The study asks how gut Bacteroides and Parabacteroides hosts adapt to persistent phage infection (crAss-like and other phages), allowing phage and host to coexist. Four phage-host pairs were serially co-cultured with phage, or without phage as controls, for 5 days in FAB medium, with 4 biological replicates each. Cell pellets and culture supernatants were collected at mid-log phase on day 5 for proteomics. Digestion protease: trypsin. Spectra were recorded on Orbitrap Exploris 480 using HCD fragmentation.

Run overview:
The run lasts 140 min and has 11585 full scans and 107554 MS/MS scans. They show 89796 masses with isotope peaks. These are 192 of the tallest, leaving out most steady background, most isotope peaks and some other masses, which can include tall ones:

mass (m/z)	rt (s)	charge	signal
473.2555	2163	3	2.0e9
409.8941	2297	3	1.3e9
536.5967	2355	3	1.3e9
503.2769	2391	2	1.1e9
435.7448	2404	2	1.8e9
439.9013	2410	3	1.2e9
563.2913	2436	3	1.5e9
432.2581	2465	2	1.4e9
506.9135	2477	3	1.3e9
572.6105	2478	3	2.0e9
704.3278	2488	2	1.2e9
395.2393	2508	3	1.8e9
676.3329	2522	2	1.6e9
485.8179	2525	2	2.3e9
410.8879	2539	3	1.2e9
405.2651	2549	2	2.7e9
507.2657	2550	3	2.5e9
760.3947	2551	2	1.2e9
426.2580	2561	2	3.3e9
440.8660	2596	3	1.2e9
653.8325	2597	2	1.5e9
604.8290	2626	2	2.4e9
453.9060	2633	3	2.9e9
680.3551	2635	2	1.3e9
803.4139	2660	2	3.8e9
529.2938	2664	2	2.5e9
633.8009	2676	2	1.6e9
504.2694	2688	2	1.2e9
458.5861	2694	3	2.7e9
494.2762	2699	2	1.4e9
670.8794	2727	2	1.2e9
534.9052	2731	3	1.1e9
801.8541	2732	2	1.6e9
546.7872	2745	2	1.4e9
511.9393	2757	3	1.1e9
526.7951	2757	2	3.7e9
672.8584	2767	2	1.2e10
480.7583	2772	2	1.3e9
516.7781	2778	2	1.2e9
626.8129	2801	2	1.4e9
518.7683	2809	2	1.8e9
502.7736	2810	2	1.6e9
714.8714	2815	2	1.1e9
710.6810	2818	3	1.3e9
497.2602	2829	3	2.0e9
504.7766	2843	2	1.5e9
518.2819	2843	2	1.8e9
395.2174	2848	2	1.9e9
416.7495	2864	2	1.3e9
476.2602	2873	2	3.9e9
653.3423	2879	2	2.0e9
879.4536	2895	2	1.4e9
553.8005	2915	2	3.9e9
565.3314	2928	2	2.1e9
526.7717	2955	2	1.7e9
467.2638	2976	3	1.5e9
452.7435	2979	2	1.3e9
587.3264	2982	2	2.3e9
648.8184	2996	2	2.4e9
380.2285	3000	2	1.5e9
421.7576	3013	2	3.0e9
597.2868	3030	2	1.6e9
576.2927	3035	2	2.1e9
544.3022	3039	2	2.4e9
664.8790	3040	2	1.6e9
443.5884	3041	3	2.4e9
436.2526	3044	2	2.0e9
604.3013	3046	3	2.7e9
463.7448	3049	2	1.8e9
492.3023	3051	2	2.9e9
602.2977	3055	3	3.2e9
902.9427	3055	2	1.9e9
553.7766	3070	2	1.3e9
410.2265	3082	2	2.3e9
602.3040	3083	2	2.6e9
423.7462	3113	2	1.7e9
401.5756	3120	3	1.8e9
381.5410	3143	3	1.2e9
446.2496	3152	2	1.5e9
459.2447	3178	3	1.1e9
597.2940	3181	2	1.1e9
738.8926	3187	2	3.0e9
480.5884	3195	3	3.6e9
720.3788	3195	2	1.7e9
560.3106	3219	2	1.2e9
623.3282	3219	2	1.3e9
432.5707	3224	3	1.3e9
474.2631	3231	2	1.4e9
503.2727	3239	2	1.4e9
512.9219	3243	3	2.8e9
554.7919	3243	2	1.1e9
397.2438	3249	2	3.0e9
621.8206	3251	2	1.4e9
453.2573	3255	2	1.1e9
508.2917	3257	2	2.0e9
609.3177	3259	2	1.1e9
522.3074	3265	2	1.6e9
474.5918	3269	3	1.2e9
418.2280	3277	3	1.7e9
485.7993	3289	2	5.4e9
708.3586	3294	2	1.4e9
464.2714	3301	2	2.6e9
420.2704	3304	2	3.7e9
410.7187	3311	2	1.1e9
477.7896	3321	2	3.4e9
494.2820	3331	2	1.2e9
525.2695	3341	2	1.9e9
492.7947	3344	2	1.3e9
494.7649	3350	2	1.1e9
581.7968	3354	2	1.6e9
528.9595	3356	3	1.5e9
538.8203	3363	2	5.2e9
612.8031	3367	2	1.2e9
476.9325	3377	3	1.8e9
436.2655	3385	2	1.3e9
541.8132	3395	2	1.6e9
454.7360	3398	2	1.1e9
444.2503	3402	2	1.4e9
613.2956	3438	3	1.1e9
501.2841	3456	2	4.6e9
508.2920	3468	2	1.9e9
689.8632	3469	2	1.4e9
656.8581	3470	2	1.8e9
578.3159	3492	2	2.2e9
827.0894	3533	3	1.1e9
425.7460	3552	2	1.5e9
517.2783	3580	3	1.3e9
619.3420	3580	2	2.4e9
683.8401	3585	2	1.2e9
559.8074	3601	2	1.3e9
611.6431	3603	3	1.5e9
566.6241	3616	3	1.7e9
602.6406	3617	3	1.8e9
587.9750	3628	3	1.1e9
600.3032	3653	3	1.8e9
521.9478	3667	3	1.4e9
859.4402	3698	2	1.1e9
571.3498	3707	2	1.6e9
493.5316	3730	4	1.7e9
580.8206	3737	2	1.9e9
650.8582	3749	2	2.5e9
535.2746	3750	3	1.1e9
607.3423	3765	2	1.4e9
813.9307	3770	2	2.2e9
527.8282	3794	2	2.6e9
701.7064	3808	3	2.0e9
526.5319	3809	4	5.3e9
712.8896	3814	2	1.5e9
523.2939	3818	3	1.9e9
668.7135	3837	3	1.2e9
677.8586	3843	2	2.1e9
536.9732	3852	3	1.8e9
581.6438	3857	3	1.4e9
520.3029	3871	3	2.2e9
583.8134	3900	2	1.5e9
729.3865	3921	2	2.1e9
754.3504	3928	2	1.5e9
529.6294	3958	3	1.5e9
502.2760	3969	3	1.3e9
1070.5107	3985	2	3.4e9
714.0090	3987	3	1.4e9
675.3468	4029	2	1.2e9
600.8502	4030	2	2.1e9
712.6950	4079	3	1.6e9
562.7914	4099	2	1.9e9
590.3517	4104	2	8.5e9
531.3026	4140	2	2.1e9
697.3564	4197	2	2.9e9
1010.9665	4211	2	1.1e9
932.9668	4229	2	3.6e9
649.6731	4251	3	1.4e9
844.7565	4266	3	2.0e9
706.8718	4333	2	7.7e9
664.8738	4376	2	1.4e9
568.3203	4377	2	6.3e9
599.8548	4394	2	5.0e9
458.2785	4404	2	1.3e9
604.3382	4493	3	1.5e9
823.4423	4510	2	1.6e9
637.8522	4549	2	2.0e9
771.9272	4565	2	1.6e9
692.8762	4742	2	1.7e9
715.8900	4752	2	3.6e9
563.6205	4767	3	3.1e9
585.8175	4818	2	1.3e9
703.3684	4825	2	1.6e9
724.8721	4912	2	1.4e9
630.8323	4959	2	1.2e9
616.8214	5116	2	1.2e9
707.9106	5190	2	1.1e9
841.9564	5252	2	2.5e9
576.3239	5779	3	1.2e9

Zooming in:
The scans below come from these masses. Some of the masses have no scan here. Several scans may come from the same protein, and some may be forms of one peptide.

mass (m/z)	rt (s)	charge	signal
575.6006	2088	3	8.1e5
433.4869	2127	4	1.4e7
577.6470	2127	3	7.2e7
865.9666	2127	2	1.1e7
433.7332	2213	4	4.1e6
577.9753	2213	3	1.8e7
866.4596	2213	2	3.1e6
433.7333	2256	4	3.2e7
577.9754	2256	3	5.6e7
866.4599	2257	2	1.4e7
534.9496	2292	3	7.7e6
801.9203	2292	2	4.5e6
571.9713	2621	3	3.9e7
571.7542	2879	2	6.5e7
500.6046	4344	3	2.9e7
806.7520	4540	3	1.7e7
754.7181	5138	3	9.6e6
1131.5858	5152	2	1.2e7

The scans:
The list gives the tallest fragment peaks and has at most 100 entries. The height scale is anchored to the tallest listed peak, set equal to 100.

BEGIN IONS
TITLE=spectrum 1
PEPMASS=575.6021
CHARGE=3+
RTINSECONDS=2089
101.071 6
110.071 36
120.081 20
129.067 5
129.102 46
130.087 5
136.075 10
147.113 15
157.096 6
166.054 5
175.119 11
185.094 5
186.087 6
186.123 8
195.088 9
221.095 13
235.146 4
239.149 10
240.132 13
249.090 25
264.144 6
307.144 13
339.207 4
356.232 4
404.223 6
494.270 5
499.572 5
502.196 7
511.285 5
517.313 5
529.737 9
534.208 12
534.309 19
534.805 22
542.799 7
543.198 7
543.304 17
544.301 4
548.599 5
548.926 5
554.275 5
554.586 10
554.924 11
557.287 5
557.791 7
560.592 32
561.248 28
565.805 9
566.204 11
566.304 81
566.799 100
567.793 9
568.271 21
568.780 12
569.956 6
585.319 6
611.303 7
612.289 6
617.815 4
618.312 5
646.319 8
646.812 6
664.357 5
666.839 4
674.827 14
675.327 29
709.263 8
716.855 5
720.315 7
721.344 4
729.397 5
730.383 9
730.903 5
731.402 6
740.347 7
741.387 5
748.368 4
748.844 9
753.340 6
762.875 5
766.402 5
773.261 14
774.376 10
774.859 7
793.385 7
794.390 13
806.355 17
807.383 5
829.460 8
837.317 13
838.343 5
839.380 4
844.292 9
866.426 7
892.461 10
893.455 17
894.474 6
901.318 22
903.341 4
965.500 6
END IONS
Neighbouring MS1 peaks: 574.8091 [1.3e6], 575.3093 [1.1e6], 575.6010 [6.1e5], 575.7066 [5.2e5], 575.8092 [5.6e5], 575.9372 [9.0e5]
Matched peaks: 175.12 is y1 +R | 675.33 is y11++ | 748.84 is y12++ +M(+15.99) | 806.36 is y13++ +D | 101.07 is imm Q | 110.07 is imm H | 136.08 is imm Y
Proposed peptides:
  IDM(+15.99)SEYQEKHSVSR (90%)
Source protein: Chaperone protein ClpB (clpB, A0A3E4KXN7, Bacteroides intestinalis)
Probable second peptide in the scan: QKVEM(+15.99)LSAAR/2 at m/z 574.81, with 356.23 is b3 | 404.22 is y4 | 517.31 is y5 | 793.39 is y7 | 892.46 is y8

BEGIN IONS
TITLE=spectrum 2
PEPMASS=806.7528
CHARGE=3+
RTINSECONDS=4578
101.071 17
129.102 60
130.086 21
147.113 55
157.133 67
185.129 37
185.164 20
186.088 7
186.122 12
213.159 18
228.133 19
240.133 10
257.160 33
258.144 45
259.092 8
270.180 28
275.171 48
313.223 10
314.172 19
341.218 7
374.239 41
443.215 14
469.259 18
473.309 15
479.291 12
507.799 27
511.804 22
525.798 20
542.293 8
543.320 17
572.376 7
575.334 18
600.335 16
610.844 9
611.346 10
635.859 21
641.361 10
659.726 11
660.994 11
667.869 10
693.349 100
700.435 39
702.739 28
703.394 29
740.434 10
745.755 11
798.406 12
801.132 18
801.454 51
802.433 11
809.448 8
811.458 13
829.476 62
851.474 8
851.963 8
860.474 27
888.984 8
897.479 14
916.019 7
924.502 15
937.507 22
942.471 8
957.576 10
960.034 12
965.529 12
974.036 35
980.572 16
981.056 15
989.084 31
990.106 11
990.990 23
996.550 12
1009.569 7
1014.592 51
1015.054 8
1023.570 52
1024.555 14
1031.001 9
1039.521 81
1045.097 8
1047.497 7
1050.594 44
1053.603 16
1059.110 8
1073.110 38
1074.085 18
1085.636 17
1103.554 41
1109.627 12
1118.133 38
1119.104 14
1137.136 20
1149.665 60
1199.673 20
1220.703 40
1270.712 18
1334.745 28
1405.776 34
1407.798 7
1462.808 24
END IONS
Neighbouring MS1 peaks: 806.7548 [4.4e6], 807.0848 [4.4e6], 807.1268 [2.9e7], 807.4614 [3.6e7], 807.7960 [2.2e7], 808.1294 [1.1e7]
Matched peaks: 942.47 is y17++ | 990.99 is y18++ +P | 1039.52 is y19++ +P | 1103.55 is y21++ +GA | 213.16 is b2 +LV | 270.18 is b3 +G | 341.22 is b4 +A | 542.29 is y10-NH3++ | 1031.00 is y19-NH3++ | 185.16 is a2 | 313.22 is a4 | 101.07 is imm Q
Proposed peptides:
  LVGAPPGYVGYDEGGQLTEAIRR (60%)
  none of these (40%)
Source protein: Chaperone protein ClpB (clpB, A0A3E4KXN7, Bacteroides intestinalis), if the peptide is right
Probable second peptide in the scan: AIEEPLRQIVANAGKEGAVVVQK/3 at m/z 807.13, with 147.11 is y1 | 185.13 is b2 | 275.17 is y2 | 314.17 is b3 | 374.24 is y3 | 443.22 is b4 | 473.31 is y4 | 572.38 is y5 | 700.44 is y7 | 809.45 is b7 | 829.48 is y8 | 937.51 is b8 | 957.58 is y9 | 1014.59 is y10 | 1050.59 is b9 | 1085.64 is y11 | 1149.67 is b10 | 1199.67 is y12 | 1220.70 is b11 | 1270.71 is y13 | 1334.75 is b12 | 1405.78 is b13 | 1462.81 is b14

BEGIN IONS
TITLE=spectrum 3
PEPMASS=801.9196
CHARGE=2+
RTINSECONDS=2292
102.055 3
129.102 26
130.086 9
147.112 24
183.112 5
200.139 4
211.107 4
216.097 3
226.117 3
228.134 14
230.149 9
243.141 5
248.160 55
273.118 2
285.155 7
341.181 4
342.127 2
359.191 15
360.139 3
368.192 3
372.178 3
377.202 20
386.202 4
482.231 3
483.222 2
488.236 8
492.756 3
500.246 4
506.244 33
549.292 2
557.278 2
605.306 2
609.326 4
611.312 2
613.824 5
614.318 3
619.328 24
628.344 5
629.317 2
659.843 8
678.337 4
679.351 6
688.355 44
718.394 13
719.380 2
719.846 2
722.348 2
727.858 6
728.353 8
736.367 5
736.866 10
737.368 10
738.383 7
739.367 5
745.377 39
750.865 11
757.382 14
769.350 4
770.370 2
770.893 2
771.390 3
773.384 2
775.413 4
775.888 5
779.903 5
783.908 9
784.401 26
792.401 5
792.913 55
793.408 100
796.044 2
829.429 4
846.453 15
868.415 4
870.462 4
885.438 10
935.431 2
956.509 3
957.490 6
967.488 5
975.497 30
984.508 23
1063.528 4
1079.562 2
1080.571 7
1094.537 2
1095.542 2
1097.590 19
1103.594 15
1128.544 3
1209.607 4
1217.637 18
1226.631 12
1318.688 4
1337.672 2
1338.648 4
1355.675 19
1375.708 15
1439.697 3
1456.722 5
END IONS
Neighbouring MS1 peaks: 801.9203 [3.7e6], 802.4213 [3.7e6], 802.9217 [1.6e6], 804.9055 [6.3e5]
Matched peaks: 147.11 is y1 +K | 248.16 is y2 +T | 377.20 is y3 +E | 506.24 is y4 +E | 619.33 is y5 +I | 718.39 is y6 +V | 846.45 is y7 +Q | 975.50 is y8 +E | 1103.59 is y9 +K | 1217.64 is y10 +N | 609.33 is y10++ | 1318.69 is y11 +T | 659.84 is y11++ | 1375.71 is y12 +G | 688.36 is y12++ | 745.38 is y13++ +N | 228.13 is b2 +LN | 285.16 is b3 +G | 386.20 is b4 +T | 500.25 is b5 +N | 628.34 is b6 +K | 757.38 is b7 +E | 885.44 is b8 +Q | 984.51 is b9 +V | 492.76 is b9++ | 1097.59 is b10 +I | 1226.63 is b11 +E | 613.82 is b11++ | 1355.68 is b12 +E | 678.34 is b12++ | 1456.72 is b13 +T | 129.10 is y1-H2O | 130.09 is y1-NH3 | 230.15 is y2-H2O | 359.19 is y3-H2O | 488.24 is y4-H2O | 829.43 is y7-NH3 | 957.49 is y8-H2O | 679.35 is y12-H2O++ | 736.37 is y13-H2O++ | 736.87 is y13-NH3++ | 211.11 is b2-NH3 | 368.19 is b4-H2O | 482.23 is b5-H2O | 483.22 is b5-NH3 | 611.31 is b6-NH3 | 739.37 is b7-H2O | 868.42 is b8-NH3 | 967.49 is b9-NH3 | 1080.57 is b10-NH3 | 1209.61 is b11-NH3 | 605.31 is b11-NH3++ | 1337.67 is b12-H2O | 1338.65 is b12-NH3 | 1439.70 is b13-NH3 | 200.14 is a2 | 956.51 is a9 | 792.91 is parent-H2O++ | 793.41 is parent-NH3++ | 216.10 is internal TN | 273.12 is internal NGT | 342.13 is internal EET-H2O | 360.14 is internal EET | 372.18 is internal IEE | 102.06 is imm E | 737.37 is y13-NH3++ isotope
Proposed peptides:
  LNGTNKEQVIEETK (99%)
Source protein: Chaperone protein ClpB (clpB, A0A3E4KXN7, Bacteroides intestinalis)

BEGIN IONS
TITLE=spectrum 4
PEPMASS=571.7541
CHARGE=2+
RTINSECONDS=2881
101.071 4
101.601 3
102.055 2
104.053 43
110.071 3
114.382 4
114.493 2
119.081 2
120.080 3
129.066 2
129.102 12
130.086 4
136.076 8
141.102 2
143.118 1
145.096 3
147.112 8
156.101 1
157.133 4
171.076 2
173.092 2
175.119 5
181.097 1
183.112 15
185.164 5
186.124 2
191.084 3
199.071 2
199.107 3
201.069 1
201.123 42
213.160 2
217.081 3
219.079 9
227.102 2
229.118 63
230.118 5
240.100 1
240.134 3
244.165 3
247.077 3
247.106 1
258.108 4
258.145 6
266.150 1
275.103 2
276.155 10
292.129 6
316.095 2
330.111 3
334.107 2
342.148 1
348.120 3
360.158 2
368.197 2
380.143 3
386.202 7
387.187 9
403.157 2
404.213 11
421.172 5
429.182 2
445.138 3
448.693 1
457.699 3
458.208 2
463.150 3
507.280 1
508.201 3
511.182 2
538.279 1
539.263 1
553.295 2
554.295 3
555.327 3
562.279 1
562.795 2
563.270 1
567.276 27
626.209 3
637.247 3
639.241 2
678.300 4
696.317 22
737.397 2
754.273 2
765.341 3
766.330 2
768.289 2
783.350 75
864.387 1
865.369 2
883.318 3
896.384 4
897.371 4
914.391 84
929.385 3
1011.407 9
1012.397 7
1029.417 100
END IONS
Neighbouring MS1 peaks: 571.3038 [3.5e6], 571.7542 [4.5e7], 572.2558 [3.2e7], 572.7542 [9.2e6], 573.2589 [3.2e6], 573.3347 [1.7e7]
Matched peaks: 147.11 is y1 +K | 276.16 is y2 +E | 404.21 is y3 +Q | 567.28 is y4 +Y | 696.32 is y5 +E | 783.35 is y6 +S | 914.39 is y7 +M | 457.70 is y7++ | 1029.42 is y8 +D | 229.12 is b2 +ID | 360.16 is b3 +M | 129.10 is y1-H2O | 130.09 is y1-NH3 | 258.15 is y2-H2O | 386.20 is y3-H2O | 387.19 is y3-NH3 | 765.34 is y6-H2O | 766.33 is y6-NH3 | 896.38 is y7-H2O | 897.37 is y7-NH3 | 448.69 is y7-H2O++ | 1011.41 is y8-H2O | 1012.40 is y8-NH3 | 342.15 is b3-H2O | 429.18 is b4-H2O | 201.12 is a2 | 191.08 is internal MS-CO | 199.07 is internal SE-H2O | 201.07 is internal MS-H2O | 217.08 is internal SE | 219.08 is internal MS | 258.11 is internal QE | 292.13 is internal YQ | 316.10 is internal DMS-H2O | 330.11 is internal MSE-H2O | 334.11 is internal DMS | 348.12 is internal MSE | 380.14 is internal SEY | 421.17 is internal EYQ | 463.15 is internal DMSE | 508.20 is internal SEYQ | 511.18 is internal MSEY | 101.07 is imm Q | 102.06 is imm E | 104.05 is imm M | 136.08 is imm Y
Proposed peptides:
  IDMSEYQEK (99%)
Source protein: Chaperone protein ClpB (clpB, A0A3E4KXN7, Bacteroides intestinalis)

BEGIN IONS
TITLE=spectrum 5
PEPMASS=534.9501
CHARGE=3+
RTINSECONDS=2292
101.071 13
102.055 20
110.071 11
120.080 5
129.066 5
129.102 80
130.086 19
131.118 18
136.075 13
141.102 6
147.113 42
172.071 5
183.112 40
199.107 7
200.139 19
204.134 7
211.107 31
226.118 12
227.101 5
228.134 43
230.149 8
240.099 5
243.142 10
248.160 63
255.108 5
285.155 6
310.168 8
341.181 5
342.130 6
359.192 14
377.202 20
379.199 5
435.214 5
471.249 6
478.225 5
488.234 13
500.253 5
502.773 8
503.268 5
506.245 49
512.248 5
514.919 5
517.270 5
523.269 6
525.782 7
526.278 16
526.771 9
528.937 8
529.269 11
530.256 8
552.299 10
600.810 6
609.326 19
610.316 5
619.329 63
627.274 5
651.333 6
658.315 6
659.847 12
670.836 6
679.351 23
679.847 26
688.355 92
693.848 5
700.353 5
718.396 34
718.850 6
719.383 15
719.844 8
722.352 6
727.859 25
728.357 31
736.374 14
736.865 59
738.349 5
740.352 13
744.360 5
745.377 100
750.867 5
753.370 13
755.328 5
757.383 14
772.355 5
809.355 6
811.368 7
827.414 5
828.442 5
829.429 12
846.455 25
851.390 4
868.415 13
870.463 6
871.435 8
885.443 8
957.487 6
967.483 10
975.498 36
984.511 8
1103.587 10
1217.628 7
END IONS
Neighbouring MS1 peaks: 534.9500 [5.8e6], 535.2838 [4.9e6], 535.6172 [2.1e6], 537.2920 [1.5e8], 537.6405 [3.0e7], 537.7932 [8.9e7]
The same neutral mass as scan 3, in a different charge state and at about the same time. The peaks in common include that scan's y7, y8, y9, y10, y10++, y11++, y12++ and y13++.
Matched peaks: 147.11 is y1 +K | 248.16 is y2 +T | 377.20 is y3 +E | 506.25 is y4 +E | 619.33 is y5 +I | 310.17 is y5++ | 718.40 is y6 +V | 846.46 is y7 +Q | 975.50 is y8 +E | 1103.59 is y9 +K | 552.30 is y9++ | 1217.63 is y10 +N | 609.33 is y10++ | 659.85 is y11++ +T | 688.36 is y12++ +G | 745.38 is y13++ +N | 228.13 is b2 +LN | 285.16 is b3 +G | 757.38 is b7 | 379.20 is b7++ | 885.44 is b8 +Q | 984.51 is b9 +V | 129.10 is y1-H2O | 130.09 is y1-NH3 | 230.15 is y2-H2O | 359.19 is y3-H2O | 488.23 is y4-H2O | 828.44 is y7-H2O | 829.43 is y7-NH3 | 957.49 is y8-H2O | 600.81 is y10-NH3++ | 651.33 is y11-NH3++ | 679.35 is y12-H2O++ | 679.85 is y12-NH3++ | 736.37 is y13-H2O++ | 736.87 is y13-NH3++ | 211.11 is b2-NH3 | 740.35 is b7-NH3 | 868.42 is b8-NH3 | 967.48 is b9-NH3 | 200.14 is a2 | 529.27 is parent-NH3+++ | 172.07 is internal NG | 243.14 is internal NK | 101.07 is imm Q | 102.06 is imm E
Proposed peptides:
  LNGTNKEQVIEETK (99%)
Source protein: Chaperone protein ClpB (clpB, A0A3E4KXN7, Bacteroides intestinalis)

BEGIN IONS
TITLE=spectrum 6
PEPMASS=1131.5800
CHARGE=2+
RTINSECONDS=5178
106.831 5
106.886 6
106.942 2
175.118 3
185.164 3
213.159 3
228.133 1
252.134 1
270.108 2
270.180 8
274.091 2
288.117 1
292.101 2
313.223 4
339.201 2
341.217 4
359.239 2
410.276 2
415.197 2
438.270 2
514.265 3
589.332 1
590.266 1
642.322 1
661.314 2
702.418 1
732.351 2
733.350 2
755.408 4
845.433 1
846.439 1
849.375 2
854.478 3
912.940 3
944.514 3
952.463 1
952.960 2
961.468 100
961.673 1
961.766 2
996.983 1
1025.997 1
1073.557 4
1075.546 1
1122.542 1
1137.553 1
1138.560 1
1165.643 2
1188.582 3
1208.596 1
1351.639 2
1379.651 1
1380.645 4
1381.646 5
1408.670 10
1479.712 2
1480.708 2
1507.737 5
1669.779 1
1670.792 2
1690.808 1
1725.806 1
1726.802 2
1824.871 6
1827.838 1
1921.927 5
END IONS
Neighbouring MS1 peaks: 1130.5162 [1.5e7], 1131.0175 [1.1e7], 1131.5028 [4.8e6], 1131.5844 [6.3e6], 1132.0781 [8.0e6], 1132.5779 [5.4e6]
Matched peaks: 175.12 is y1 +R | 359.24 is y3 +AI | 589.33 is y5 +TE | 702.42 is y6 +L | 944.51 is y9 +GGQ | 1073.56 is y10 +E | 1188.58 is y11 +D | 1351.64 is y12 +Y | 1408.67 is y13 +G | 1507.74 is y14 +V | 1670.79 is y15 +Y | 1824.87 is y17 +PG | 912.94 is y17++ | 1921.93 is y18 +P | 961.47 is y18++ | 996.98 is y19++ +A | 213.16 is b2 +LV | 270.18 is b3 +G | 341.22 is b4 +A | 438.27 is b5 +P | 755.41 is b8 +PGY | 854.48 is b9 +V | 952.46 is y18-H2O++ | 952.96 is y18-NH3++ | 185.16 is a2 | 313.22 is a4 | 410.28 is a5 | 228.13 is internal VGA | 252.13 is internal PPG | 415.20 is internal PPGY | 514.27 is internal PPGYV
Proposed peptides:
  LVGAPPGYVGYDEGGQLTEAIR (90%)
Source protein: Chaperone protein ClpB (clpB, A0A3E4KXN7, Bacteroides intestinalis)
Probable second peptide in the scan: GTEFTGGMVGDAYQLAANDDVK/2 at m/z 1130.02, with 288.12 is b3 | 661.31 is y6 | 732.35 is y7 | 845.43 is y8

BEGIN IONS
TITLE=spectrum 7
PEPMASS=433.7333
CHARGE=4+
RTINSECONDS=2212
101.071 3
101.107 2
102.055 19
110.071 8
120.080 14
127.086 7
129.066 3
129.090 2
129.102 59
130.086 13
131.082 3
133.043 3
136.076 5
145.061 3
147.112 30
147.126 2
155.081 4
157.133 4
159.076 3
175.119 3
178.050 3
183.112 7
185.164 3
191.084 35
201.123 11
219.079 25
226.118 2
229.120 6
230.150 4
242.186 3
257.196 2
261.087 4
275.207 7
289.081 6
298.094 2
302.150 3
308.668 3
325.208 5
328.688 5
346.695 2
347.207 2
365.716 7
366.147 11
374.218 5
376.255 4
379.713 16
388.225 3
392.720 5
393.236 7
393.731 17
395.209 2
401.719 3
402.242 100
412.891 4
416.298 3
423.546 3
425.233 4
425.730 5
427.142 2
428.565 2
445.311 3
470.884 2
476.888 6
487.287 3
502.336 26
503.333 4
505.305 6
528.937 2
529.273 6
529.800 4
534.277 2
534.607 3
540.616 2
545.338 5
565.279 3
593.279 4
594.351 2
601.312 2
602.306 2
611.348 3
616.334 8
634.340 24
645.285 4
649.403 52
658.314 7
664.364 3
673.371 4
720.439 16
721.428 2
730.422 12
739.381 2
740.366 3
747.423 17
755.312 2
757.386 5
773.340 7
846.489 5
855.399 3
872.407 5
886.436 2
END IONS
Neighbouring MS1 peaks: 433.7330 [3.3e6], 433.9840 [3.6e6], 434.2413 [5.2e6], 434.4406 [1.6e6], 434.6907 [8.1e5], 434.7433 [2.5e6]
Matched peaks: 147.11 is y1 +K | 275.21 is y2 +K | 376.26 is y3 +T | 505.31 is y4 +E | 634.34 is y5 +E | 747.42 is y6 +I | 374.22 is y6++ | 846.49 is y7 +V | 673.37 is y11++ | 229.12 is b2 +LN(+0.98) | 886.44 is b8 | 529.27 is b14+++ | 129.10 is y1-H2O | 130.09 is y1-NH3 | 257.20 is y2-H2O | 487.29 is y4-H2O | 616.33 is y5-H2O | 308.67 is y5-H2O++ | 664.36 is y11-H2O++ | 740.37 is b7-H2O | 201.12 is a2 | 101.07 is imm Q | 101.11 is imm K | 102.06 is imm E
Proposed peptides:
  LN(+0.98)GTNKEQVIEETKK (98%)
Source protein: Chaperone protein ClpB (clpB, A0A3E4KXN7, Bacteroides intestinalis)

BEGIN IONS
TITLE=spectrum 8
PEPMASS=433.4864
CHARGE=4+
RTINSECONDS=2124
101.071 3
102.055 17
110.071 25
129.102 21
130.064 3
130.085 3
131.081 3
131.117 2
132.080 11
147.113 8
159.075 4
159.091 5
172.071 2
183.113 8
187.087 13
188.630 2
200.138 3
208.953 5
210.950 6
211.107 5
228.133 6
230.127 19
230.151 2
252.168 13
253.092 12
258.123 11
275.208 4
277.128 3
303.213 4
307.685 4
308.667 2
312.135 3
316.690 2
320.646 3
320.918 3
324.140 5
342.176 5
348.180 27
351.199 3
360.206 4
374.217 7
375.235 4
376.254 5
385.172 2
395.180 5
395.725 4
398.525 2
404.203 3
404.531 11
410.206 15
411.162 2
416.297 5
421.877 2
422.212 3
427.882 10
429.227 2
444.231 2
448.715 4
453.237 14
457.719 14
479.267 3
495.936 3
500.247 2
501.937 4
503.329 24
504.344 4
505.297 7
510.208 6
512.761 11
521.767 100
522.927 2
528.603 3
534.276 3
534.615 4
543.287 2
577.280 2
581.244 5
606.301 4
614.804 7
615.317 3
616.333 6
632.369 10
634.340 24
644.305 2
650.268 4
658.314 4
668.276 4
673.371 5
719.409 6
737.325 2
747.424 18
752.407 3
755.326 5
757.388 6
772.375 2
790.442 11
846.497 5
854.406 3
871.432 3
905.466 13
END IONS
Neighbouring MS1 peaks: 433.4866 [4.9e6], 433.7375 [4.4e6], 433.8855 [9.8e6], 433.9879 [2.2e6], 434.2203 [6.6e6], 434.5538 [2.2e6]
Against scan 7, this peptide measures about 0.99 Da lighter. Shared peaks include scan 7's y2, y3, y4, y5, y6, y6++, y7 and y11++. Shifted by that mass: that scan's b2 to 228.13.
Matched peaks: 147.11 is y1 +K | 275.21 is y2 +K | 376.25 is y3 +T | 188.63 is y3++ | 505.30 is y4 +E | 634.34 is y5 +E | 747.42 is y6 +I | 374.22 is y6++ | 846.50 is y7 +V | 673.37 is y11++ | 752.41 is y13++ +GT | 501.94 is y13+++ | 228.13 is b2 +LN | 500.25 is b5 +GTN | 757.39 is b7 +KE | 129.10 is y1-H2O | 130.09 is y1-NH3 | 616.33 is y5-H2O | 308.67 is y5-H2O++ | 479.27 is y8-NH3++ | 543.29 is y9-H2O++ | 211.11 is b2-NH3 | 200.14 is a2 | 429.23 is parent-NH3++++ | 101.07 is imm Q | 102.06 is imm E
Proposed peptides:
  LNGTNKEQVIEETKK (99%)
Source protein: Chaperone protein ClpB (clpB, A0A3E4KXN7, Bacteroides intestinalis)
Probable second peptide in the scan: AWHDASESIRK/3 at m/z 433.89, with 258.12 is b2 | 303.21 is y2 | 395.18 is b3 | 416.30 is y3 | 503.33 is y4 | 510.21 is b4 | 581.24 is b5 | 632.37 is y5 | 668.28 is b6 | 790.44 is y7 | 905.47 is y8

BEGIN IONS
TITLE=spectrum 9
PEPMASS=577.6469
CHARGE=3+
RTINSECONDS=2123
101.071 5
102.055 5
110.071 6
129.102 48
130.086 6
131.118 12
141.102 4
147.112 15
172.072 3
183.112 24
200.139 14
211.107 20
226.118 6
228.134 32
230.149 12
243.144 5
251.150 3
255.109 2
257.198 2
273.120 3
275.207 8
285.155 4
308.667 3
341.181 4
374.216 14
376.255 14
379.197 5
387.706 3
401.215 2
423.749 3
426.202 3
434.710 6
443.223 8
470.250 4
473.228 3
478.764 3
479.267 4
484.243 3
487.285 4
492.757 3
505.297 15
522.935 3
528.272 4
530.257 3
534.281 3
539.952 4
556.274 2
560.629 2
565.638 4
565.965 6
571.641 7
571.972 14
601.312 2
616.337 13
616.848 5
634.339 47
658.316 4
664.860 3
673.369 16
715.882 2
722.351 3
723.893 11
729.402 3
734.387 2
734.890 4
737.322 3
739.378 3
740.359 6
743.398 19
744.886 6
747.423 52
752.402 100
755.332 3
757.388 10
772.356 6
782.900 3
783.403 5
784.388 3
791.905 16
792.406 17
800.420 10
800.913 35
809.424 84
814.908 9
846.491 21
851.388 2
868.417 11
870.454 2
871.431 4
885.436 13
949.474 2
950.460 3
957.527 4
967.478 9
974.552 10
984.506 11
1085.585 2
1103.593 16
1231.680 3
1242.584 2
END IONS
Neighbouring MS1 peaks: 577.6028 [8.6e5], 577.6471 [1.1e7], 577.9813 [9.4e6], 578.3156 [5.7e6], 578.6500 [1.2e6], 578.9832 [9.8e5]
The same neutral mass as scan 8, in a different charge state and at about the same time. Recurring here: scan 8's y3, y4, y5, y6, y6++, y7, y11++ and y13++.
Matched peaks: 147.11 is y1 +K | 275.21 is y2 +K | 376.26 is y3 +T | 505.30 is y4 +E | 634.34 is y5 +E | 747.42 is y6 +I | 374.22 is y6++ | 846.49 is y7 +V | 423.75 is y7++ | 974.55 is y8 +Q | 1103.59 is y9 +E | 1231.68 is y10 +K | 673.37 is y11++ +N | 723.89 is y12++ +T | 752.40 is y13++ +G | 809.42 is y14++ +N | 539.95 is y14+++ | 228.13 is b2 +LN | 285.16 is b3 +G | 757.39 is b7 | 379.20 is b7++ | 885.44 is b8 +Q | 443.22 is b8++ | 984.51 is b9 +V | 492.76 is b9++ | 129.10 is y1-H2O | 130.09 is y1-NH3 | 257.20 is y2-H2O | 487.29 is y4-H2O | 308.67 is y5-H2O++ | 957.53 is y8-NH3 | 479.27 is y8-NH3++ | 1085.59 is y9-H2O | 664.86 is y11-NH3++ | 743.40 is y13-H2O++ | 800.42 is y14-H2O++ | 800.91 is y14-NH3++ | 211.11 is b2-NH3 | 739.38 is b7-H2O | 740.36 is b7-NH3 | 868.42 is b8-NH3 | 434.71 is b8-NH3++ | 967.48 is b9-NH3 | 484.24 is b9-NH3++ | 200.14 is a2 | 571.64 is parent-H2O+++ | 571.97 is parent-NH3+++ | 172.07 is internal NG | 230.15 is internal TK | 243.14 is internal NK | 255.11 is internal NGT-H2O | 273.12 is internal NGT | 401.22 is internal GTNK | 101.07 is imm Q | 102.06 is imm E
Proposed peptides:
  LNGTNKEQVIEETKK (99%)
Source protein: Chaperone protein ClpB (clpB, A0A3E4KXN7, Bacteroides intestinalis)

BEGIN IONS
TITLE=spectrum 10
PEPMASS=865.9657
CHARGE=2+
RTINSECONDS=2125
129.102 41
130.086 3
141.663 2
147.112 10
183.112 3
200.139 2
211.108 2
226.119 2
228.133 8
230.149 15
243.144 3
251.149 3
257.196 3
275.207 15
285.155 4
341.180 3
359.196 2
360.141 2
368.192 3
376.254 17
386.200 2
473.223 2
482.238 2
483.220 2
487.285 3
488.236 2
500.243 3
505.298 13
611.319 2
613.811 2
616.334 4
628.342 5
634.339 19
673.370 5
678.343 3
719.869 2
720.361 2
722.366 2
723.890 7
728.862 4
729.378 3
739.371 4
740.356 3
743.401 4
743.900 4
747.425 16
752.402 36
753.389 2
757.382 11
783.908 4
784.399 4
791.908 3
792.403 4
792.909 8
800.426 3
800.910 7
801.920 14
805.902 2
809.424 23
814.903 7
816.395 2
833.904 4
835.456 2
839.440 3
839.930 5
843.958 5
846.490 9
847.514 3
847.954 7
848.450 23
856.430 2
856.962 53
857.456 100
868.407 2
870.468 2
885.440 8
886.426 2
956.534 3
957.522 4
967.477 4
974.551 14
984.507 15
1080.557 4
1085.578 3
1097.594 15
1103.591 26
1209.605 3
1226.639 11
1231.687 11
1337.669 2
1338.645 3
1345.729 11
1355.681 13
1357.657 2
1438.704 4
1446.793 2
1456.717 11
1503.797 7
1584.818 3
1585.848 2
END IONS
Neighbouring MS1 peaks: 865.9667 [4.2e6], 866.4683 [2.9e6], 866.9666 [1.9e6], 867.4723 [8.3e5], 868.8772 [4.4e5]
The same neutral mass as scan 8, at another charge and at about the same time. Recurring here: that scan's y2, y3, y4, y5, y6, y7, y11++ and y13++.
Matched peaks: 147.11 is y1 +K | 275.21 is y2 +K | 376.25 is y3 +T | 505.30 is y4 +E | 634.34 is y5 +E | 747.43 is y6 +I | 846.49 is y7 +V | 974.55 is y8 +Q | 1103.59 is y9 +E | 1231.69 is y10 +K | 1345.73 is y11 +N | 673.37 is y11++ | 723.89 is y12++ +T | 1503.80 is y13 +G | 752.40 is y13++ | 809.42 is y14++ +N | 228.13 is b2 +LN | 285.16 is b3 +G | 386.20 is b4 +T | 500.24 is b5 +N | 628.34 is b6 +K | 757.38 is b7 +E | 885.44 is b8 +Q | 984.51 is b9 +V | 1097.59 is b10 +I | 1226.64 is b11 +E | 1355.68 is b12 +E | 678.34 is b12++ | 1456.72 is b13 +T | 728.86 is b13++ | 1584.82 is b14 +K | 792.91 is b14++ | 129.10 is y1-H2O | 130.09 is y1-NH3 | 257.20 is y2-H2O | 487.29 is y4-H2O | 616.33 is y5-H2O | 956.53 is y8-H2O | 957.52 is y8-NH3 | 1085.58 is y9-H2O | 743.40 is y13-H2O++ | 800.43 is y14-H2O++ | 800.91 is y14-NH3++ | 211.11 is b2-NH3 | 368.19 is b4-H2O | 482.24 is b5-H2O | 483.22 is b5-NH3 | 611.32 is b6-NH3 | 739.37 is b7-H2O | 740.36 is b7-NH3 | 868.41 is b8-NH3 | 967.48 is b9-NH3 | 1080.56 is b10-NH3 | 1209.61 is b11-NH3 | 1337.67 is b12-H2O | 1338.65 is b12-NH3 | 1438.70 is b13-H2O | 783.91 is b14-H2O++ | 784.40 is b14-NH3++ | 200.14 is a2 | 856.96 is parent-H2O++ | 857.46 is parent-NH3++ | 230.15 is internal TK | 243.14 is internal NK | 360.14 is internal EET | 473.22 is internal IEET | 488.24 is internal EETK | 743.90 is y13-H2O++ isotope
Proposed peptides:
  LNGTNKEQVIEETKK (99%)
Source protein: Chaperone protein ClpB (clpB, A0A3E4KXN7, Bacteroides intestinalis)

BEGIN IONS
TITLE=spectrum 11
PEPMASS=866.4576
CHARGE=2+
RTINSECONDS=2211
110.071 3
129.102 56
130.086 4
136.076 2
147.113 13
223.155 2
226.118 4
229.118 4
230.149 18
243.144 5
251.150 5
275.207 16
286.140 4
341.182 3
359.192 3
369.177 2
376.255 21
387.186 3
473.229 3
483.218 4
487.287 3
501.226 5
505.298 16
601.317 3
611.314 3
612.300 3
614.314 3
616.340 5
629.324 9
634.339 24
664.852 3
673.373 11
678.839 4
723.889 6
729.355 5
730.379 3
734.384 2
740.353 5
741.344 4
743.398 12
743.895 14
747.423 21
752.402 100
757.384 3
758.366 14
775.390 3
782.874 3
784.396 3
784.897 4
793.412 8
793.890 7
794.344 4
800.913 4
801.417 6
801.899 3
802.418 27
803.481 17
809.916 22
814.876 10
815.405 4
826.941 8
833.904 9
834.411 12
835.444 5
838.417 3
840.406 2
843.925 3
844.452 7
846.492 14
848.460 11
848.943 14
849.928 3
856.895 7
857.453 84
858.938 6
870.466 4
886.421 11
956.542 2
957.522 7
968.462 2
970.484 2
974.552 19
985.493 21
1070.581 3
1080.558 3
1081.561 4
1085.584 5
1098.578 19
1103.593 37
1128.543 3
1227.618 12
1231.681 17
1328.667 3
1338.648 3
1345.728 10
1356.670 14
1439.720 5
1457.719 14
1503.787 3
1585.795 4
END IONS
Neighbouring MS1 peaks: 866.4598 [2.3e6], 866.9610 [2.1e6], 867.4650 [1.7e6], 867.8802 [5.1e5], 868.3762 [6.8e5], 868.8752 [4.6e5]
Same neutral mass as scan 7, at another charge and at about the same time. Recurring here: that scan's y1, y2, y3, y4, y5, y6, y7 and y11++.
Matched peaks: 147.11 is y1 +K | 275.21 is y2 +K | 376.26 is y3 +T | 505.30 is y4 +E | 634.34 is y5 +E | 747.42 is y6 +I | 846.49 is y7 +V | 974.55 is y8 +Q | 1103.59 is y9 +E | 1231.68 is y10 +K | 1345.73 is y11 +N | 673.37 is y11++ | 723.89 is y12++ +T | 1503.79 is y13 +G | 752.40 is y13++ | 809.92 is y14++ +N(+0.98) | 229.12 is b2 +LN(+0.98) | 286.14 is b3 +G | 387.19 is b4 +T | 501.23 is b5 +N | 629.32 is b6 +K | 758.37 is b7 +E | 886.42 is b8 +Q | 985.49 is b9 +V | 1098.58 is b10 +I | 1227.62 is b11 +E | 614.31 is b11++ | 1356.67 is b12 +E | 678.84 is b12++ | 1457.72 is b13 +T | 729.36 is b13++ | 1585.80 is b14 +K | 793.41 is b14++ | 129.10 is y1-H2O | 130.09 is y1-NH3 | 487.29 is y4-H2O | 956.54 is y8-H2O | 957.52 is y8-NH3 | 1085.58 is y9-H2O | 664.85 is y11-NH3++ | 743.40 is y13-H2O++ | 743.90 is y13-NH3++ | 800.91 is y14-H2O++ | 369.18 is b4-H2O | 483.22 is b5-H2O | 611.31 is b6-H2O | 612.30 is b6-NH3 | 740.35 is b7-H2O | 741.34 is b7-NH3 | 968.46 is b9-NH3 | 1080.56 is b10-H2O | 1338.65 is b12-H2O | 784.40 is b14-H2O++ | 784.90 is b14-NH3++ | 359.19 is a4 | 1070.58 is a10 | 1328.67 is a12 | 857.45 is parent-H2O++ | 230.15 is internal TK | 243.14 is internal NK | 801.42 is y14-H2O++ isotope
Proposed peptides:
  LN(+0.98)GTNKEQVIEETKK (99%)
Source protein: Chaperone protein ClpB (clpB, A0A3E4KXN7, Bacteroides intestinalis)

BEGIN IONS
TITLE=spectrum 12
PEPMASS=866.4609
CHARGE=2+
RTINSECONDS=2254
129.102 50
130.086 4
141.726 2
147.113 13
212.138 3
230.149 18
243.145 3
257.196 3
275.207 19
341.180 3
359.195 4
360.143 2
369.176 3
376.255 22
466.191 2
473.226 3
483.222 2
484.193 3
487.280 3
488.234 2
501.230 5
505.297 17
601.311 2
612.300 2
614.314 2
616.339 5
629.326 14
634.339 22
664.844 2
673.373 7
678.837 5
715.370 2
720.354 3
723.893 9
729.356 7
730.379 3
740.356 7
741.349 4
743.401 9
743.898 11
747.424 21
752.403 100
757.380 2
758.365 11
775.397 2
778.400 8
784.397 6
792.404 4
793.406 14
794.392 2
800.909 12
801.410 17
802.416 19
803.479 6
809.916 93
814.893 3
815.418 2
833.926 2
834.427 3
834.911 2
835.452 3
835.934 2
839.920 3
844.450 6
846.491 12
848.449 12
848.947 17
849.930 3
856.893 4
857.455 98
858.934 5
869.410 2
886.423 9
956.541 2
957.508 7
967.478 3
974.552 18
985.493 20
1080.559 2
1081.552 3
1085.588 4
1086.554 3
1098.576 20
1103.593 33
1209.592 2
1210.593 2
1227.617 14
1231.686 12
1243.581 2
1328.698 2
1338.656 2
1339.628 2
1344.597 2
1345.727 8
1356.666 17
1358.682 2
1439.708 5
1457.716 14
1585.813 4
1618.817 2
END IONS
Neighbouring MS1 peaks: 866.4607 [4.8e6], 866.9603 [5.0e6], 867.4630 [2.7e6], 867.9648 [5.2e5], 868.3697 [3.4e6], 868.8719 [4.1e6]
Same neutral mass as scan 7, at another charge. The peaks in common include that scan's y1, y2, y3, y4, y5, y6, y7 and y11++.
Matched peaks: 147.11 is y1 +K | 275.21 is y2 +K | 376.26 is y3 +T | 505.30 is y4 +E | 634.34 is y5 +E | 747.42 is y6 +I | 846.49 is y7 +V | 974.55 is y8 +Q | 1103.59 is y9 +E | 1231.69 is y10 +K | 1345.73 is y11 +N | 673.37 is y11++ | 723.89 is y12++ +T | 752.40 is y13++ +G | 1618.82 is y14 +N(+0.98) | 809.92 is y14++ | 501.23 is b5 | 629.33 is b6 +K | 758.37 is b7 +E | 886.42 is b8 +Q | 985.49 is b9 +V | 1098.58 is b10 +I | 1227.62 is b11 +E | 614.31 is b11++ | 1356.67 is b12 +E | 678.84 is b12++ | 1457.72 is b13 +T | 729.36 is b13++ | 1585.81 is b14 +K | 793.41 is b14++ | 129.10 is y1-H2O | 130.09 is y1-NH3 | 257.20 is y2-H2O | 956.54 is y8-H2O | 1085.59 is y9-H2O | 1328.70 is y11-NH3 | 743.40 is y13-H2O++ | 800.91 is y14-H2O++ | 801.41 is y14-NH3++ | 369.18 is b4-H2O | 483.22 is b5-H2O | 612.30 is b6-NH3 | 740.36 is b7-H2O | 967.48 is b9-H2O | 1080.56 is b10-H2O | 1081.55 is b10-NH3 | 1210.59 is b11-NH3 | 1338.66 is b12-H2O | 1339.63 is b12-NH3 | 1439.71 is b13-H2O | 720.35 is b13-H2O++ | 784.40 is b14-H2O++ | 857.46 is parent-H2O++ | 212.14 is internal TK-H2O | 230.15 is internal TK | 243.15 is internal NK | 360.14 is internal EET | 473.23 is internal IEET | 488.23 is internal EETK | 743.90 is y13-H2O++ isotope
Proposed peptides:
  LN(+0.98)GTNKEQVIEETKK (99%)
Source protein: Chaperone protein ClpB (clpB, A0A3E4KXN7, Bacteroides intestinalis)

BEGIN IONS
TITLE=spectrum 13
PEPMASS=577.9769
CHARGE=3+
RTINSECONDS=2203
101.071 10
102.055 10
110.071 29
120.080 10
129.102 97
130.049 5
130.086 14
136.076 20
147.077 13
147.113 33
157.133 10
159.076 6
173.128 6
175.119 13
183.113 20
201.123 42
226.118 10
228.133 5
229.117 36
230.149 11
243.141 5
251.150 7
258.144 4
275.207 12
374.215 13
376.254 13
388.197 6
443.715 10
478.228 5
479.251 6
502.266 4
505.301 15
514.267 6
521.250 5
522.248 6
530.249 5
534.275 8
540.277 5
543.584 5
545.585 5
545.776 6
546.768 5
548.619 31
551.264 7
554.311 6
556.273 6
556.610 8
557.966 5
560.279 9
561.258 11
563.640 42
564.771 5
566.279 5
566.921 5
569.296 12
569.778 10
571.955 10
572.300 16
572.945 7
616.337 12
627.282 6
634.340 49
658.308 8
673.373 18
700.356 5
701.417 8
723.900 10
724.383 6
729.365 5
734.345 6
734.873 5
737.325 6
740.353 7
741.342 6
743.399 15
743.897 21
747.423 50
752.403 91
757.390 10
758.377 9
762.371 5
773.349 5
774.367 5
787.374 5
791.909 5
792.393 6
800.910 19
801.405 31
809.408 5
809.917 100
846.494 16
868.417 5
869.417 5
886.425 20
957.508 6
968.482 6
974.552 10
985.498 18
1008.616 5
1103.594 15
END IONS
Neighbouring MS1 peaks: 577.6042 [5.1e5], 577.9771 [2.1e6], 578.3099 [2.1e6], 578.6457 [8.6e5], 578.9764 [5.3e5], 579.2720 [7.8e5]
Same neutral mass as scan 12, in a different charge state. The peaks in common include scan 12's y6, y7, y8, y9, y11++, y12++, y13++ and y14++.
Matched peaks: 147.11 is y1 +K | 275.21 is y2 +K | 376.25 is y3 +T | 505.30 is y4 +E | 634.34 is y5 +E | 747.42 is y6 +I | 374.22 is y6++ | 846.49 is y7 +V | 974.55 is y8 +Q | 1103.59 is y9 +E | 673.37 is y11++ +NK | 723.90 is y12++ +T | 752.40 is y13++ +G | 809.92 is y14++ +N(+0.98) | 540.28 is y14+++ | 229.12 is b2 +LN(+0.98) | 758.38 is b7 | 886.43 is b8 +Q | 443.72 is b8++ | 985.50 is b9 +V | 729.37 is b13++ | 129.10 is y1-H2O | 130.09 is y1-NH3 | 743.40 is y13-H2O++ | 743.90 is y13-NH3++ | 800.91 is y14-H2O++ | 801.41 is y14-NH3++ | 740.35 is b7-H2O | 741.34 is b7-NH3 | 868.42 is b8-H2O | 201.12 is a2 | 258.14 is a3 | 572.30 is parent-NH3+++ | 159.08 is internal GT | 228.13 is internal QV | 230.15 is internal TK | 101.07 is imm Q | 102.06 is imm E
Proposed peptides:
  LN(+0.98)GTNKEQVIEETKK (99%)
Source protein: Chaperone protein ClpB (clpB, A0A3E4KXN7, Bacteroides intestinalis)

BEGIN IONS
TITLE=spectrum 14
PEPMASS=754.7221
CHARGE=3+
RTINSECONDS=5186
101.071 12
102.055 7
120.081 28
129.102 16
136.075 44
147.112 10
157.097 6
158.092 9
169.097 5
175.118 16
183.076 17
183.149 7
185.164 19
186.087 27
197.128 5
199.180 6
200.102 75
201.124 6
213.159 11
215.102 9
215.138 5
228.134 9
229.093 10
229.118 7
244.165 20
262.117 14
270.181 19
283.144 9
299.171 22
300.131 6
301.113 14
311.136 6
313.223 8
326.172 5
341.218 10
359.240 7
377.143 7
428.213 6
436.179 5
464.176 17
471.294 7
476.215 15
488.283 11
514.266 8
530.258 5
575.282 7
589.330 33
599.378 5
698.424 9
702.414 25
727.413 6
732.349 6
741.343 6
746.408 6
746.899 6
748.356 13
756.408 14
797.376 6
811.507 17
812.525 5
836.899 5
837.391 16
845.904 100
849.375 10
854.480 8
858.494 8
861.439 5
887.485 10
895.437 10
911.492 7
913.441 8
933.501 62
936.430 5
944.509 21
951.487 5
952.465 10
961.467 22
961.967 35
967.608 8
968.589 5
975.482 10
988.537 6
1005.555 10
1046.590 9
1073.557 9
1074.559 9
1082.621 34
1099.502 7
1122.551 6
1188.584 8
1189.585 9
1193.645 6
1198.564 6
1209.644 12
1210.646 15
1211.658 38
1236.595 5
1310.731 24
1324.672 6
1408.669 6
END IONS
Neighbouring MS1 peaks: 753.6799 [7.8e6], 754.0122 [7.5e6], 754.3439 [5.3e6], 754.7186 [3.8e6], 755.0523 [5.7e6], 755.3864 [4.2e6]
The same neutral mass as scan 6, at another charge and at about the same time. Shared peaks include that scan's y3, y5, y6, y9, y10, y11, y13 and y18++.
Matched peaks: 175.12 is y1 +R | 359.24 is y3 +AI | 488.28 is y4 +E | 589.33 is y5 +T | 702.41 is y6 +L | 887.49 is y8 +GQ | 944.51 is y9 +G | 1073.56 is y10 +E | 1188.58 is y11 +D | 1408.67 is y13 +GY | 961.47 is y18++ | 213.16 is b2 +LV | 270.18 is b3 +G | 341.22 is b4 +A | 854.48 is b9 | 911.49 is b10 +G | 1074.56 is b11 +Y | 1189.59 is b12 +D | 158.09 is y1-NH3 | 952.47 is y18-H2O++ | 185.16 is a2 | 313.22 is a4 | 228.13 is internal VGA | 299.17 is internal GQL | 514.27 is internal PPGYV | 101.07 is imm Q | 102.06 is imm E | 136.08 is imm Y | 961.97 is y18++ isotope
Proposed peptides:
  LVGAPPGYVGYDEGGQLTEAIR (90%)
Source protein: Chaperone protein ClpB (clpB, A0A3E4KXN7, Bacteroides intestinalis)

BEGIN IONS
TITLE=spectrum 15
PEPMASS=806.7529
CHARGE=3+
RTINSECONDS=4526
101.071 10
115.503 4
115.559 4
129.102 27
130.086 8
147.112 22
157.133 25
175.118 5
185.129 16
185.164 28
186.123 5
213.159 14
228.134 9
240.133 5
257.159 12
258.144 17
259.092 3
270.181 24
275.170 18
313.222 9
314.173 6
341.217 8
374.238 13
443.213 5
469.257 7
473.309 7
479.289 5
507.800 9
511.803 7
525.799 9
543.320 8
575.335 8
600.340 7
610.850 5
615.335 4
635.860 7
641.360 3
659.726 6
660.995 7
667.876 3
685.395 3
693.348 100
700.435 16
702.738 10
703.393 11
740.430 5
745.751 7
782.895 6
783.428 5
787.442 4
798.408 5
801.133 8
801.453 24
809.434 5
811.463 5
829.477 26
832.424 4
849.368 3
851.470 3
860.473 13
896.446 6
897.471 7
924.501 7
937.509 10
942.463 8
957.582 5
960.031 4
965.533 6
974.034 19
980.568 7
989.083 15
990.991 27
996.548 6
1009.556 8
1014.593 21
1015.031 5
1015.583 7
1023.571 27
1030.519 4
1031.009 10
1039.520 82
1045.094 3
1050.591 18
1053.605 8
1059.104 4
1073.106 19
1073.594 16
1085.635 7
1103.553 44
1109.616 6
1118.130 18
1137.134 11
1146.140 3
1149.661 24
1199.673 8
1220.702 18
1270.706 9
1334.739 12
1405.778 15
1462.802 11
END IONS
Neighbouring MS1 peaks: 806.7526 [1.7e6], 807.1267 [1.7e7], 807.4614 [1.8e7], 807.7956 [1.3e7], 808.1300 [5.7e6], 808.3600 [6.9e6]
Compared with scan 6, the neutral mass is about 156.09 Da heavier. Recurring here: scan 6's b2, b3, b4 and y1. Shifted by that mass, divided by the ion's charge: scan 6's y17++ to 990.99 (y18++ here), y18++ to 1039.52 (y19++ here).
Matched peaks: 175.12 is y1 +R | 615.34 is y11++ | 782.90 is y14++ +GYD | 832.42 is y15++ +V | 942.46 is y17++ +GY | 990.99 is y18++ +P | 1039.52 is y19++ +P | 1103.55 is y21++ +GA | 213.16 is b2 +LV | 270.18 is b3 +G | 341.22 is b4 +A | 1030.52 is y19-H2O++ | 1031.01 is y19-NH3++ | 185.16 is a2 | 313.22 is a4 | 228.13 is internal VGA | 101.07 is imm Q
Proposed peptides:
  LVGAPPGYVGYDEGGQLTEAIRR (90%)
Source protein: Chaperone protein ClpB (clpB, A0A3E4KXN7, Bacteroides intestinalis)
Probable second peptide in the scan: AIEEPLRQIVANAGKEGAVVVQK/3 at m/z 807.13, with 147.11 is y1 | 185.13 is b2 | 275.17 is y2 | 314.17 is b3 | 374.24 is y3 | 443.21 is b4 | 473.31 is y4 | 700.44 is y7 | 829.48 is y8 | 937.51 is b8 | 1014.59 is y10 | 1050.59 is b9 | 1085.64 is y11 | 1149.66 is b10 | 1199.67 is y12 | 1220.70 is b11 | 1270.71 is y13 | 1334.74 is b12 | 1405.78 is b13 | 1462.80 is b14

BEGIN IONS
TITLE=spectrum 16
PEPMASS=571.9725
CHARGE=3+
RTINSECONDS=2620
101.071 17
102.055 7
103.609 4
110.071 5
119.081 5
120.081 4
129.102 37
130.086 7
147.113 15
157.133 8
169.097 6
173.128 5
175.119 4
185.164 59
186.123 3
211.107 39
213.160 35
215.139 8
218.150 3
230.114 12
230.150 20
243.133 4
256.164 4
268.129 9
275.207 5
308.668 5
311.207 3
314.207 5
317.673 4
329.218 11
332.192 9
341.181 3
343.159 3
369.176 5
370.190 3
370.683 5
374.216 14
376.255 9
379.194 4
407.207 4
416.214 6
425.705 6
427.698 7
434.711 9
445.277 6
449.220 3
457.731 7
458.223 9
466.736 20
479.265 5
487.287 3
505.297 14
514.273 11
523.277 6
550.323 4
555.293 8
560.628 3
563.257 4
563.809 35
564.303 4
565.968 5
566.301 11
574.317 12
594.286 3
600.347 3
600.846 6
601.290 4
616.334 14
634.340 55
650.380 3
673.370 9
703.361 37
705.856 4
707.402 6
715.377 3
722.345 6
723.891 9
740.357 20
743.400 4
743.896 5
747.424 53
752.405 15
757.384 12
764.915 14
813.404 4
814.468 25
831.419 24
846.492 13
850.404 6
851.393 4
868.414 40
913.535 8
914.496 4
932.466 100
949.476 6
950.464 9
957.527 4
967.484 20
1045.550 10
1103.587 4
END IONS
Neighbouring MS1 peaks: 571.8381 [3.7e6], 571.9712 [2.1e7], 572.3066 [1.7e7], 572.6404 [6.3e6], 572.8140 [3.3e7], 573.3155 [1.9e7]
Against scan 8, this peptide measures about 17.02 Da lighter. The peaks in common include that scan's y3, y4, y5, y6, y6++, y7, y11++ and y13++. Moved by the same mass: scan 8's b2 to 211.11, b7 to 740.36.
Matched peaks: 147.11 is y1 +K | 275.21 is y2 +K | 376.26 is y3 +T | 505.30 is y4 +E | 634.34 is y5 +E | 317.67 is y5++ | 747.42 is y6 +I | 374.22 is y6++ | 846.49 is y7 +V | 1103.59 is y9 +EQ | 673.37 is y11++ +NK | 723.89 is y12++ +T | 752.41 is y13++ +G | 211.11 is b2 +LN(-17.03) | 268.13 is b3 +G | 369.18 is b4 +T | 740.36 is b7 +NKE | 370.68 is b7++ | 868.41 is b8 +Q | 434.71 is b8++ | 967.48 is b9 +V | 129.10 is y1-H2O | 130.09 is y1-NH3 | 487.29 is y4-H2O | 616.33 is y5-H2O | 308.67 is y5-H2O++ | 957.53 is y8-NH3 | 479.27 is y8-NH3++ | 715.38 is y12-NH3++ | 743.40 is y13-H2O++ | 743.90 is y13-NH3++ | 594.29 is b6-NH3 | 722.35 is b7-H2O | 850.40 is b8-H2O | 851.39 is b8-NH3 | 425.71 is b8-H2O++ | 949.48 is b9-H2O | 950.46 is b9-NH3 | 341.18 is a4 | 565.97 is parent-H2O+++ | 566.30 is parent-NH3+++ | 185.16 is internal VI-CO | 213.16 is internal VI | 215.14 is internal IE-CO | 230.15 is internal TK | 243.13 is internal IE | 101.07 is imm Q | 102.06 is imm E
Proposed peptides:
  LN(-17.03)GTNKEQVIEETKK (75%)
  none of these (25%)
Source protein: Chaperone protein ClpB (clpB, A0A3E4KXN7, Bacteroides intestinalis), if the peptide is right

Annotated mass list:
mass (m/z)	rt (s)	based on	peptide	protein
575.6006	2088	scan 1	IDM(+15.99)SEYQEKHSVSR	clpB
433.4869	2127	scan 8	LNGTNKEQVIEETKK	clpB
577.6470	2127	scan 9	LNGTNKEQVIEETKK	clpB
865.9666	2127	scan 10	LNGTNKEQVIEETKK	clpB
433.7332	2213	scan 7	LN(+0.98)GTNKEQVIEETKK	clpB
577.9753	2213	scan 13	LN(+0.98)GTNKEQVIEETKK	clpB
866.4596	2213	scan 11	LN(+0.98)GTNKEQVIEETKK	clpB
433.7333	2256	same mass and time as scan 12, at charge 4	LN(+0.98)GTNKEQVIEETKK	clpB
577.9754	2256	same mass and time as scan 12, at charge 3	LN(+0.98)GTNKEQVIEETKK	clpB
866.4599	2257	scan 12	LN(+0.98)GTNKEQVIEETKK	clpB
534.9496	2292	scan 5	LNGTNKEQVIEETK	clpB
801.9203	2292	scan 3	LNGTNKEQVIEETK	clpB
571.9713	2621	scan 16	LN(-17.03)GTNKEQVIEETKK (uncertain)	clpB, if the peptide is right
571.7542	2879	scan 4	IDMSEYQEK	clpB
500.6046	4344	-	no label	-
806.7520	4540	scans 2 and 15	LVGAPPGYVGYDEGGQLTEAIRR	clpB
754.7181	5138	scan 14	LVGAPPGYVGYDEGGQLTEAIR	clpB
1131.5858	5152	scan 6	LVGAPPGYVGYDEGGQLTEAIR	clpB

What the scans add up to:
- Scans 1, 3, 4, 5, 6, 7, 8, 9, 10, 11, 12, 13, 14 and 15: 6 peptides of Chaperone protein ClpB (clpB, A0A3E4KXN7, Bacteroides intestinalis). These scans cover residues 630-666 and 730-744 of its 862 residues. Scans 2 and 16 may belong here too.